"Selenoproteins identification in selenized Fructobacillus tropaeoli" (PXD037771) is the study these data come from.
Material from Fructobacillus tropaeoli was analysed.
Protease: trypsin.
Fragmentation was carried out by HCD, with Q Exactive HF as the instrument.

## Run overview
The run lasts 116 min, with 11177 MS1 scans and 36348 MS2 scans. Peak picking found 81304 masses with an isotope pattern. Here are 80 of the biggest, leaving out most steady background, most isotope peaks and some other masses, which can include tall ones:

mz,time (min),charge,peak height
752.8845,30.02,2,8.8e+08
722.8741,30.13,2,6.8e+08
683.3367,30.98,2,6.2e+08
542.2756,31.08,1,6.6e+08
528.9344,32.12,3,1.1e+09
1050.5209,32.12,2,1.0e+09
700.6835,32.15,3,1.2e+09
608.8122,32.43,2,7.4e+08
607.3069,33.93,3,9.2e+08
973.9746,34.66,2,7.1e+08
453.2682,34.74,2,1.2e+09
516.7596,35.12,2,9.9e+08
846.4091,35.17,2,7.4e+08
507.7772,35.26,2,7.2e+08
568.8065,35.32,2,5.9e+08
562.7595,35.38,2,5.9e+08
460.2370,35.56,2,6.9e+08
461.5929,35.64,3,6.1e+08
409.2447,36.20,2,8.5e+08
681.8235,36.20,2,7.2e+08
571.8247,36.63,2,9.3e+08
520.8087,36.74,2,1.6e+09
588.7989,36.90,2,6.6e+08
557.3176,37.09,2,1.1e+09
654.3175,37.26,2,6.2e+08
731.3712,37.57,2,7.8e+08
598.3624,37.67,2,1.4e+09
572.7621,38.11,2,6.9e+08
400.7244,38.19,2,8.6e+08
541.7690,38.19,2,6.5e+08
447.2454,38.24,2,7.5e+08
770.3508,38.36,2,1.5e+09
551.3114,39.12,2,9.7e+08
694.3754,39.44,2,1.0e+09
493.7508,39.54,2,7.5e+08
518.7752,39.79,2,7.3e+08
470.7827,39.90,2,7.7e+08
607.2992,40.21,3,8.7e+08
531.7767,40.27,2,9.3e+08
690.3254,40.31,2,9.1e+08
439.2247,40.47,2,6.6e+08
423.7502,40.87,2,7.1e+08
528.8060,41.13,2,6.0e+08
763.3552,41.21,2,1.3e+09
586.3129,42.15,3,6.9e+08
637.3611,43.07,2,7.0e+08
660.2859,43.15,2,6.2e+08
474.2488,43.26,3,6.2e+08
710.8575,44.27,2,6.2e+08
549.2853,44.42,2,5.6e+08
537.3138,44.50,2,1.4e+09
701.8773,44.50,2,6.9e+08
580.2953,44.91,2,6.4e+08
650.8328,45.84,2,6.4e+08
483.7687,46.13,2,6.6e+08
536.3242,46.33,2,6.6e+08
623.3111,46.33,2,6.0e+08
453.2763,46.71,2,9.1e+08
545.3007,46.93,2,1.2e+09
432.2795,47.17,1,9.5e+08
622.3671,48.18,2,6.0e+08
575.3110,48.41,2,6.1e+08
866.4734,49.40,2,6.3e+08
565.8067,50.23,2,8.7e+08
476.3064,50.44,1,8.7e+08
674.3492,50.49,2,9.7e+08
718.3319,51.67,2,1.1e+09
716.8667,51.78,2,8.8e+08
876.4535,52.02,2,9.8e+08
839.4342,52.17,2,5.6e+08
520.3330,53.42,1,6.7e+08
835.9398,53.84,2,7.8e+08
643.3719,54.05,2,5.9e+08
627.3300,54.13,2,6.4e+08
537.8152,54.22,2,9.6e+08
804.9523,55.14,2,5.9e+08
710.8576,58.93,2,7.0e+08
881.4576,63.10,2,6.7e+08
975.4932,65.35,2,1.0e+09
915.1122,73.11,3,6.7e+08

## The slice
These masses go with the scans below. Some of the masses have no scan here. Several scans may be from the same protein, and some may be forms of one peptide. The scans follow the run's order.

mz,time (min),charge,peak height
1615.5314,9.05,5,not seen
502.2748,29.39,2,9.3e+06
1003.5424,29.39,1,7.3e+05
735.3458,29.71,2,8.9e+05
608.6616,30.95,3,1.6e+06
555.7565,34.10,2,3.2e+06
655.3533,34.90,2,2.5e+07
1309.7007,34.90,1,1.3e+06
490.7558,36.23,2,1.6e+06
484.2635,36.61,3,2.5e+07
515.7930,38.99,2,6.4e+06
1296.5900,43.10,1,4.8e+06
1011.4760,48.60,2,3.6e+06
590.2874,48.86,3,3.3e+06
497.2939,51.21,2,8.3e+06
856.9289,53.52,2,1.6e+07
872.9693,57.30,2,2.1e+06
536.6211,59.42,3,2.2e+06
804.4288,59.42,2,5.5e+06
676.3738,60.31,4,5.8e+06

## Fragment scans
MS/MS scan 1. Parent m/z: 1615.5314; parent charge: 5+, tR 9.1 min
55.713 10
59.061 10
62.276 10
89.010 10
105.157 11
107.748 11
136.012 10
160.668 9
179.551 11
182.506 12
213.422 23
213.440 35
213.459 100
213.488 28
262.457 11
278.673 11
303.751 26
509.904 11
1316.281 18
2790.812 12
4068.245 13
Interpreted peaks: none made
Best hit: none found

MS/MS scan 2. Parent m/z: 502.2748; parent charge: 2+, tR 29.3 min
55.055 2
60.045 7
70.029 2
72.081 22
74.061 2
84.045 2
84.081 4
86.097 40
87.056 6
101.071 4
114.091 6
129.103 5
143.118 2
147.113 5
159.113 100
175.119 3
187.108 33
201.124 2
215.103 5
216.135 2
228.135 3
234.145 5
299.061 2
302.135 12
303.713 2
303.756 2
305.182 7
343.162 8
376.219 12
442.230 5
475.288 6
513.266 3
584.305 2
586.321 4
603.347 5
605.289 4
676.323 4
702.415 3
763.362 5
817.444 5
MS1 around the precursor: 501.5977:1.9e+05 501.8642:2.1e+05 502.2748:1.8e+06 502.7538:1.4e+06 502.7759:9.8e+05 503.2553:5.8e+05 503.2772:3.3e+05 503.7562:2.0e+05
Interpreted peaks: y1 147.113, y2 234.145, y3 305.182, y4 376.219, y5 475.288, y6 603.347, y7 702.415, y8 817.444, b2 187.108, b3 302.135, y1-H2O 129.103, y2-H2O 216.135, y6-NH3 586.321, a1 60.045, a2 159.113, int. VD 215.103, int. VQ 228.135, int. DVQ 343.162, int. VDVQ 442.230, V immonium 72.081, Q-NH3 immonium 84.045, K-NH3 immonium 84.081, Q immonium 101.071
Best hit: SVDVQVAASK
Confidence in the match: 99%
Could also be: none close

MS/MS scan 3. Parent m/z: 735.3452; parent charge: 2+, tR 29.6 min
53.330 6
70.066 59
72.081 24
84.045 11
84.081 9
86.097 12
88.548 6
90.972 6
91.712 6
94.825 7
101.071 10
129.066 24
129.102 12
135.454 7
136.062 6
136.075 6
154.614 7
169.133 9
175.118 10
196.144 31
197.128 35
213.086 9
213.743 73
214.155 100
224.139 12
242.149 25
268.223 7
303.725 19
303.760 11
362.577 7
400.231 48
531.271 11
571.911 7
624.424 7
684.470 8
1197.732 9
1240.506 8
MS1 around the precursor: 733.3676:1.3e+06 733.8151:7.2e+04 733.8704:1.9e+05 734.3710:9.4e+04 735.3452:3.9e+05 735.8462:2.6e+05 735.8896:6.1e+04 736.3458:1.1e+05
Interpreted peaks: y1 175.118, y3 400.231, y4 531.271, b2 242.149, b2-H2O 224.139, a1 101.071, a2 214.155, int. PD 213.086, P immonium 70.066, E-H2O immonium 84.045, L/I immonium 86.097
Best hit: QIPDNNQEMPQR
Confidence in the match: 75%
Could also be: none close

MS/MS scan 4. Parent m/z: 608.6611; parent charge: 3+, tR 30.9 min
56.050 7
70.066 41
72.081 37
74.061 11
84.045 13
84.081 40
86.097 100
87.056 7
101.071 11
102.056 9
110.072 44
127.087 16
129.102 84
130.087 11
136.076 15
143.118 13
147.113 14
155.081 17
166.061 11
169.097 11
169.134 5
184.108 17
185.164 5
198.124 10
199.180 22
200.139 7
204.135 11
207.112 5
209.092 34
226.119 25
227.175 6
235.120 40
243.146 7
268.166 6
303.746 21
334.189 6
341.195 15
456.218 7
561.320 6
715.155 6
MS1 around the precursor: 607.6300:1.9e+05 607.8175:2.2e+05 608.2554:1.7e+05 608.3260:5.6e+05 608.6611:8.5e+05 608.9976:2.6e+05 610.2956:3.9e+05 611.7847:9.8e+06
Interpreted peaks: none made
Best hit: none found

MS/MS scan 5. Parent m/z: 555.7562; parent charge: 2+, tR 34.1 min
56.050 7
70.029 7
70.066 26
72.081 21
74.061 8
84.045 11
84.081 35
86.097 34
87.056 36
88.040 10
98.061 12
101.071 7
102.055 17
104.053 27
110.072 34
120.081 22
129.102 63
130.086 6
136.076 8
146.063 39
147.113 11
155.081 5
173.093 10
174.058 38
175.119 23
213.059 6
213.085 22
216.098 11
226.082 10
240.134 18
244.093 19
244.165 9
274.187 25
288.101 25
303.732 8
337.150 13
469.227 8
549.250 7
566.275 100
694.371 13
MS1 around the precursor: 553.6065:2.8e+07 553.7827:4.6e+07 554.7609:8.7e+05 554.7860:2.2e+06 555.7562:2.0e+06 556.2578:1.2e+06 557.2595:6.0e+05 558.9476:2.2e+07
Interpreted peaks: y1 175.119, y3 469.227, y4 566.275, y5 694.371, b1 174.058, b2 288.101, y4-NH3 549.250, a1 146.063, P immonium 70.066, E-H2O immonium 84.045, K-NH3 immonium 84.081, N immonium 87.056, E immonium 102.055, M immonium 104.053, Y immonium 136.076
Best hit: [Acetyl]-MNEKPMYR
Confidence in the match: 99%
Could also be: none close

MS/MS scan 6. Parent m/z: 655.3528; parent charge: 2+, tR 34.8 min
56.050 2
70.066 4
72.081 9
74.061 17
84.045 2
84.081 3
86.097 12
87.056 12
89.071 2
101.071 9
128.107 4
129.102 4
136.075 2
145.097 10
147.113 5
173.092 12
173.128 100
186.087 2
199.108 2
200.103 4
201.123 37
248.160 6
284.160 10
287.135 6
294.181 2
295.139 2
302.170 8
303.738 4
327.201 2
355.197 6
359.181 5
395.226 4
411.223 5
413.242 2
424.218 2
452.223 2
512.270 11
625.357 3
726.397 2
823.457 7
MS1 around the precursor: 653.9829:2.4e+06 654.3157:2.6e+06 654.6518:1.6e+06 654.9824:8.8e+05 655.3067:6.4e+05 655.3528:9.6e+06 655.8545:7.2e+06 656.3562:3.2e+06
Interpreted peaks: y1 147.113, y2 248.160, y3 411.223, y4 512.270, y5 625.357, y6 726.397, y7 823.457, b2 201.123, b3 302.170, y1-H2O 129.102, b3-H2O 284.160, b4-H2O 355.197, a1 74.061, a2 173.128, int. TA-CO 145.097, int. TA 173.092, int. AN 186.087, int. PT 199.108, int. TAN 287.135, int. PTIT 413.242, P immonium 70.066, V immonium 72.081, K-NH3 immonium 84.081, L/I immonium 86.097, N immonium 87.056, Y immonium 136.075
Best hit: TVTANPTITYTK
Confidence in the match: 99%
Could also be: none close

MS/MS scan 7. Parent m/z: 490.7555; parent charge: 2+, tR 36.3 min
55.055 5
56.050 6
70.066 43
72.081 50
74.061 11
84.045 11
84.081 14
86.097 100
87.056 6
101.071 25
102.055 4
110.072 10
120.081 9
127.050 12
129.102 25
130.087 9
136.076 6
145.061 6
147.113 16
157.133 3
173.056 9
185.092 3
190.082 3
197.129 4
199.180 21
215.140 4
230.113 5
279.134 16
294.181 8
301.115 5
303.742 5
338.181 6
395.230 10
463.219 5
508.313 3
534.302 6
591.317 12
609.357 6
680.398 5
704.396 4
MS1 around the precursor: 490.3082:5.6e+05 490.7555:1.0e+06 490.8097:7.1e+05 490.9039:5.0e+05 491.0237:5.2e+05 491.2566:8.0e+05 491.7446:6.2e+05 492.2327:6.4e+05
Interpreted peaks: y1 147.113, y2 294.181, y3 395.230, y4 508.313, y5 609.357, y6 680.398, b2 173.056, b3 301.115, y1-H2O 129.102, y1-NH3 130.087, a2 145.061, T immonium 74.061, Q-NH3 immonium 84.045, K-NH3 immonium 84.081, L/I immonium 86.097, Q immonium 101.071, F immonium 120.081
Best hit: GDQATLTFK
Confidence in the match: 99%
Could also be: none close

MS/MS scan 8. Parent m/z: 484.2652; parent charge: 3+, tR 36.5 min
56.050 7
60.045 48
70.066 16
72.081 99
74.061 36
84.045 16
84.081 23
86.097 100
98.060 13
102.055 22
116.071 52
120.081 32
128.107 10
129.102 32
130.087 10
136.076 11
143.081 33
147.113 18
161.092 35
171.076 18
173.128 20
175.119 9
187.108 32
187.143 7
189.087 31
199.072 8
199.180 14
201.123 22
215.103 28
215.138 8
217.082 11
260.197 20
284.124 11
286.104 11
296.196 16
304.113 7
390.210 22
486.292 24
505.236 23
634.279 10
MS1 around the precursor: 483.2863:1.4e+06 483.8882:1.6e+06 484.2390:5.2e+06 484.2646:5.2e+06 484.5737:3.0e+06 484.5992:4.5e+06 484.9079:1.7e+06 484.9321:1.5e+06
Interpreted peaks: y1 147.113, y1 2+ 74.061, y2 260.197, y4 486.292, b2 189.087, b3 304.113, y1-H2O 129.102, y1-NH3 130.087, b2-H2O 171.076, b3-H2O 286.104, a1 60.045, a2 161.092, int. VT-CO 173.128, int. DV-CO 187.108, int. TD-H2O 199.072, int. VT 201.123, int. DV 215.103, int. TD 217.082, P immonium 70.066, V immonium 72.081, E-H2O immonium 84.045, K-NH3 immonium 84.081, L/I immonium 86.097, E immonium 102.055, Y immonium 136.076
Best hit: STDVVTYAKPELK
Confidence in the match: 90%
Could also be: none close

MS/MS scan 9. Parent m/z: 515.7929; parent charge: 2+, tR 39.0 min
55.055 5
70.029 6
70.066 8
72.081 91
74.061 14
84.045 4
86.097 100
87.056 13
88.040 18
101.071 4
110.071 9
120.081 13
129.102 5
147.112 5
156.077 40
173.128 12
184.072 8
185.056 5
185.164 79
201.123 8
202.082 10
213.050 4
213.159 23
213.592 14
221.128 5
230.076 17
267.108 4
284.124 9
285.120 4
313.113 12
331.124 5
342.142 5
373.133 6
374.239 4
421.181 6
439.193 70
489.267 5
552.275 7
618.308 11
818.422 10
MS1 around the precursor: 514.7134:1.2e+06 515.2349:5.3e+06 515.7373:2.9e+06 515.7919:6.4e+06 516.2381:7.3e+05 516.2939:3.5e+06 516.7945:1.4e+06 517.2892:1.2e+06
Interpreted peaks: y1 147.112, y3 374.239, y4 489.267, y5 618.308, y7 818.422, b2 213.159, y1-H2O 129.102, a2 185.164, int. LS-CO 173.128, int. LS 201.123, int. EDQ 373.133, V immonium 72.081, E-H2O immonium 84.045, L/I immonium 86.097, D immonium 88.040, Q immonium 101.071
Best hit: VLSIEDQVK
Confidence in the match: 99%
Could also be: none close
Probable co-eluting peptide: NDTFIPGEH/2 at m/z 515.24, with y1 156.077, b2 230.076, y2 285.120, b3 331.124, y3 342.142, y4 439.193, y5 552.275

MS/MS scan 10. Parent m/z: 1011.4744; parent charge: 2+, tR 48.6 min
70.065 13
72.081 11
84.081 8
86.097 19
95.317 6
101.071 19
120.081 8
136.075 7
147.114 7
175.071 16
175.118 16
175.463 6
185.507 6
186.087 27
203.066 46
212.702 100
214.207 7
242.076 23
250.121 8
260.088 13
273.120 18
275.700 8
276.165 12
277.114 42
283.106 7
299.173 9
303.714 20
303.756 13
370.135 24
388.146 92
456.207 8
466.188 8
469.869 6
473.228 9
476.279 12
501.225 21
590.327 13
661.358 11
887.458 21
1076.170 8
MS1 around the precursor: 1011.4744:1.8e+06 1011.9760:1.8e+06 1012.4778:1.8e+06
Interpreted peaks: y1 175.118, y2 276.165, y4 476.279, y5 590.327, y6 661.358, y8 887.458, b2 203.066, b3 260.088, b4 388.146, b5 501.225, b3-H2O 242.076, b4-H2O 370.135, a2 175.071, int. GQ 186.087, int. SGQ 273.120, int. GQI 299.173, P immonium 70.065, L/I immonium 86.097, Q immonium 101.071, Y immonium 136.075
Best hit: DSGQIYDENLPEANSLTR
Confidence in the match: 99%
Could also be: none close

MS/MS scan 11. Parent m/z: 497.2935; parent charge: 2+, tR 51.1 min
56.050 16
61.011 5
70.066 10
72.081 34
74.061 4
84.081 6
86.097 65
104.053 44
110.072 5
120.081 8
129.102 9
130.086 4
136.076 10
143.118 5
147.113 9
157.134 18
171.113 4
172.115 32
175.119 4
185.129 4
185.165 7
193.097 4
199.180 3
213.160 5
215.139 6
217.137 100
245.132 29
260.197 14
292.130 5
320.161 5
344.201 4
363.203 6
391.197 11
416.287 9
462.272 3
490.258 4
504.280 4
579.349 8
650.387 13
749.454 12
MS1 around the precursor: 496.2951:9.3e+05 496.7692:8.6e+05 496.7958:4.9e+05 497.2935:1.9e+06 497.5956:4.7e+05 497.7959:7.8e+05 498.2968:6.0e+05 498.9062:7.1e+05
Interpreted peaks: y1 147.113, y2 260.197, y4 416.287, y5 579.349, y6 650.387, y7 749.454, b2 245.132, b3 344.201, y1-H2O 129.102, y1-NH3 130.086, a2 217.137, int. VA-CO 143.118, int. VA 171.113, int. LV-CO 185.165, int. LV 213.160, int. AYG 292.130, int. YGV 320.161, int. VAYG 391.197, V immonium 72.081, K-NH3 immonium 84.081, L/I immonium 86.097, M immonium 104.053, Y immonium 136.076
Best hit: MLVAYGVLK
Confidence in the match: 99%
Could also be: none close

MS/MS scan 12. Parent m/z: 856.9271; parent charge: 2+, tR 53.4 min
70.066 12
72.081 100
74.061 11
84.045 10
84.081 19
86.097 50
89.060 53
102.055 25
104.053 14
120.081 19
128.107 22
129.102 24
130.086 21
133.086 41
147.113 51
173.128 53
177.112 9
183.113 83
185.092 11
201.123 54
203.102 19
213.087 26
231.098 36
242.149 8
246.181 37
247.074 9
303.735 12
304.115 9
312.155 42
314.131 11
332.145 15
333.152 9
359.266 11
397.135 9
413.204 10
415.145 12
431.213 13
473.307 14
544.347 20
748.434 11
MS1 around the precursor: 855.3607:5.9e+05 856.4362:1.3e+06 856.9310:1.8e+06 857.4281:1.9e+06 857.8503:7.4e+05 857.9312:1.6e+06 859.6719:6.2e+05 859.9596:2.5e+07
Interpreted peaks: y1 147.113, y2 246.181, y3 359.266, y4 473.307, y5 544.347, y7 748.434, b2 201.123, b4 431.213, y1-H2O 129.102, y1-NH3 130.086, b2-H2O 183.113, b3-H2O 312.155, b4-H2O 413.204, a2 173.128, int. TE-CO 203.102, int. TE-H2O 213.087, int. TE 231.098, int. TSD 304.115, int. TET 332.145, V immonium 72.081, T immonium 74.061, E-H2O immonium 84.045, K-NH3 immonium 84.081, L/I immonium 86.097, E immonium 102.055, F immonium 120.081
Best hit: VTETSDFGQGFANIVK
Confidence in the match: 99%
Could also be: none close

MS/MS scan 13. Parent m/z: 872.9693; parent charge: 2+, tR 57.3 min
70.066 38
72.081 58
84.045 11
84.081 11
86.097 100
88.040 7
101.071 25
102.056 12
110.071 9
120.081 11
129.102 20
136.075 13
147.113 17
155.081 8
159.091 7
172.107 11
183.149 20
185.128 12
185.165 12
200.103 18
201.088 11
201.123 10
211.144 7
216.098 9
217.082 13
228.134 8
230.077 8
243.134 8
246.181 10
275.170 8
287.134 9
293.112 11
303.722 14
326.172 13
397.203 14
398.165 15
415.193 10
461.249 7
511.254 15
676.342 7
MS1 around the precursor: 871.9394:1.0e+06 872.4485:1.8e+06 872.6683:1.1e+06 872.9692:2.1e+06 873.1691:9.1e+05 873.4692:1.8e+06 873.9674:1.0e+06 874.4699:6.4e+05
Interpreted peaks: y1 147.113, y2 275.170, y3 461.249, y6 676.342, b2 200.103, b3 287.134, b4 415.193, y1-H2O 129.102, b4-NH3 398.165, b5-NH3 511.254, a1 101.071, a2 172.107, int. SQ 216.098, V immonium 72.081, E-H2O immonium 84.045, K-NH3 immonium 84.081, L/I immonium 86.097, E immonium 102.056, W immonium 159.091
Best hit: QASQIVVETLGSAWQK
Confidence in the match: 90%
Could also be: none close

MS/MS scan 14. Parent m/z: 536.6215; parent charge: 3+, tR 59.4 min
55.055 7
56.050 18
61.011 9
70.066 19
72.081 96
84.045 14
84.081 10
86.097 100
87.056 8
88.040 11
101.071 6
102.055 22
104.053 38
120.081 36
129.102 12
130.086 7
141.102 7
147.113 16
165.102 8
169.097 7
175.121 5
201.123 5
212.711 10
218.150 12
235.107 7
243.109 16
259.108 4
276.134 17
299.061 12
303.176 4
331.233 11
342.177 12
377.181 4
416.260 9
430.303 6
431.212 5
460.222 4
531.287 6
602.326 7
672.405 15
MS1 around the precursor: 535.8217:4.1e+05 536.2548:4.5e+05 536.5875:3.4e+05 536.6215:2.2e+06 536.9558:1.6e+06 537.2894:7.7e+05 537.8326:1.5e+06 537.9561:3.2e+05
Interpreted peaks: y1 147.113, y2 218.150, y3 331.233, y4 430.303, y6 672.405, b2 276.134, b3 377.181, y1-H2O 129.102, y1-NH3 130.086, y2-NH3 201.123, b2-NH3 259.108, b4-H2O 460.222, int. NQ 243.109, int. VNQ 342.177, int. TTID 431.212, V immonium 72.081, Q-NH3 immonium 84.045, K-NH3 immonium 84.081, L/I immonium 86.097, N immonium 87.056, D immonium 88.040, Q immonium 101.071, M immonium 104.053, F immonium 120.081
Best hit: FQTTIDMVNQVLAK
Confidence in the match: 99%
Could also be: none close

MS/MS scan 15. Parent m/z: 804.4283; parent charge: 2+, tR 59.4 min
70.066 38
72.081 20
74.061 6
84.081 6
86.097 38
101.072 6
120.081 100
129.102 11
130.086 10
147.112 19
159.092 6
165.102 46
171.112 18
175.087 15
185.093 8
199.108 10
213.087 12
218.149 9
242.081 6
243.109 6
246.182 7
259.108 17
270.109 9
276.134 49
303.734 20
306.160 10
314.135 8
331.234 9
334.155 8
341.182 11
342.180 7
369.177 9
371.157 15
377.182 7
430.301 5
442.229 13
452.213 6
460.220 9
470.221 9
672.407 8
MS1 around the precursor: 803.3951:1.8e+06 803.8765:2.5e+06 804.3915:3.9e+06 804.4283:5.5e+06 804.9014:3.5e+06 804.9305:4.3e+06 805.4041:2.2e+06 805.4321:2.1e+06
Same neutral mass as scan 14, at another charge and at about the same time. Recurring here: scan 14's b2, b3, y1, y2, y3, y4 and y6.
Interpreted peaks: y1 147.112, y2 218.149, y3 331.234, y4 430.301, y6 672.407, b2 276.134, b3 377.182, y1-H2O 129.102, y1-NH3 130.086, b2-NH3 259.108, b4-H2O 460.220, int. NQ 243.109, int. VNQ 342.180, V immonium 72.081, T immonium 74.061, K-NH3 immonium 84.081, L/I immonium 86.097, Q immonium 101.072, F immonium 120.081
Best hit: FQTTIDMVNQVLAK
Confidence in the match: 99%
Could also be: none close

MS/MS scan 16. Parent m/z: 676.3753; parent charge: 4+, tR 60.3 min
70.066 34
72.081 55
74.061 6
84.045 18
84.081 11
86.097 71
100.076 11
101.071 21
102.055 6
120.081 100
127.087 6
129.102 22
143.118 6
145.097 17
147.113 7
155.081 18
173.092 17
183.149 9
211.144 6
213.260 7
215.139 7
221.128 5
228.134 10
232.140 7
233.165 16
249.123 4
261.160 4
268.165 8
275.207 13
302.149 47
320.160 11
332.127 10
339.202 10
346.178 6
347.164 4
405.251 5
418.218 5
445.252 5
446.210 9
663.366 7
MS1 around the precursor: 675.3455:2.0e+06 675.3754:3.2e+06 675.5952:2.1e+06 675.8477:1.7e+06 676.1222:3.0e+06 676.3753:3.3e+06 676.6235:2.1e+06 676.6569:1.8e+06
Interpreted peaks: y1 147.113, y1 2+ 74.061, y2 275.207, y6 663.366, b2 173.092, b3 320.160, y1-H2O 129.102, b2-H2O 155.081, b3-H2O 302.149, a2 145.097, int. LP-CO 183.149, int. LP 211.144, int. LT 215.139, int. TF-CO 221.128, int. QV 228.134, int. FL-CO 233.165, int. TF 249.123, int. FL 261.160, int. LPG 268.165, int. PLQ 339.202, P immonium 70.066, V immonium 72.081, E-H2O immonium 84.045, K-NH3 immonium 84.081, L/I immonium 86.097, Q immonium 101.071, E immonium 102.055, F immonium 120.081
Best hit: ATFLPGLSDTDKEIPLQVLTATDKK with an M+1 precursor
Confidence in the match: 85%
Could also be: none close

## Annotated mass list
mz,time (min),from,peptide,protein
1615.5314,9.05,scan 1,unassigned,-
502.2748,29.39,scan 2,SVDVQVAASK,D-alanyl-D-alanine carboxypeptidase (DacC) (A0ABN9Z323)
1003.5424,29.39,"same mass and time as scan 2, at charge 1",SVDVQVAASK,D-alanyl-D-alanine carboxypeptidase (DacC) (A0ABN9Z323)
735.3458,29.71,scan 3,QIPDNNQEMPQR (uncertain),"Protein serine/threonine phosphatase (A0A3F3GYS2), if the peptide is right"
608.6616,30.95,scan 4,unassigned,-
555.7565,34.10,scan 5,[Acetyl]-MNEKPMYR,D-alanyl-D-alanine carboxypeptidase (DacC) (A0ABN9Z323)
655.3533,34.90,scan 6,TVTANPTITYTK,D-alanyl-D-alanine carboxypeptidase (DacC) (A0ABN9Z323)
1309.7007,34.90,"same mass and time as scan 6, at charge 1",TVTANPTITYTK,D-alanyl-D-alanine carboxypeptidase (DacC) (A0ABN9Z323)
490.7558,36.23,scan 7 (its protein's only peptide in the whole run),GDQATLTFK,Plastocyanin domain containing protein (A0ABN9YI04) (rests on one peptide)
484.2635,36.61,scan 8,STDVVTYAKPELK,D-alanyl-D-alanine carboxypeptidase (DacC) (A0ABN9Z323)
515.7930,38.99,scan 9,VLSIEDQVK,Protein serine/threonine phosphatase (A0A3F3GYS2)
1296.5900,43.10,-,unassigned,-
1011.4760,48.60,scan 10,DSGQIYDENLPEANSLTR,Protein serine/threonine phosphatase (A0A3F3GYS2)
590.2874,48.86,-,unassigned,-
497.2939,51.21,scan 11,MLVAYGVLK,D-alanyl-D-alanine carboxypeptidase (DacC) (A0ABN9Z323)
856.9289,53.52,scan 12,VTETSDFGQGFANIVK,D-alanyl-D-alanine carboxypeptidase (DacC) (A0ABN9Z323)
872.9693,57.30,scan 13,QASQIVVETLGSAWQK,Protein serine/threonine phosphatase (A0A3F3GYS2)
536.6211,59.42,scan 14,FQTTIDMVNQVLAK,D-alanyl-D-alanine carboxypeptidase (DacC) (A0ABN9Z323)
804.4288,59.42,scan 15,FQTTIDMVNQVLAK,D-alanyl-D-alanine carboxypeptidase (DacC) (A0ABN9Z323)
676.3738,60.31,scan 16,ATFLPGLSDTDKEIPLQVLTATDKK with an M+1 precursor,D-alanyl-D-alanine carboxypeptidase (DacC) (A0ABN9Z323)

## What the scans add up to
- Scans 2, 5, 6, 8, 11, 12, 14, 15 and 16: 8 peptides of D-alanyl-D-alanine carboxypeptidase (DacC) (R53137_KAKDMLNK_01400, A0ABN9Z323). These scans cover residues 1-8, 97-105, 244-255, 261-276, 330-343, 369-378 and 404-441 of its 441 residues.
- Scans 9, 10 and 13: 3 peptides of Protein serine/threonine phosphatase (FTRO_0012810, A0A3F3GYS2). These scans cover residues 46-61, 146-163 and 196-204 of its 286 residues. Scan 3 may belong here too.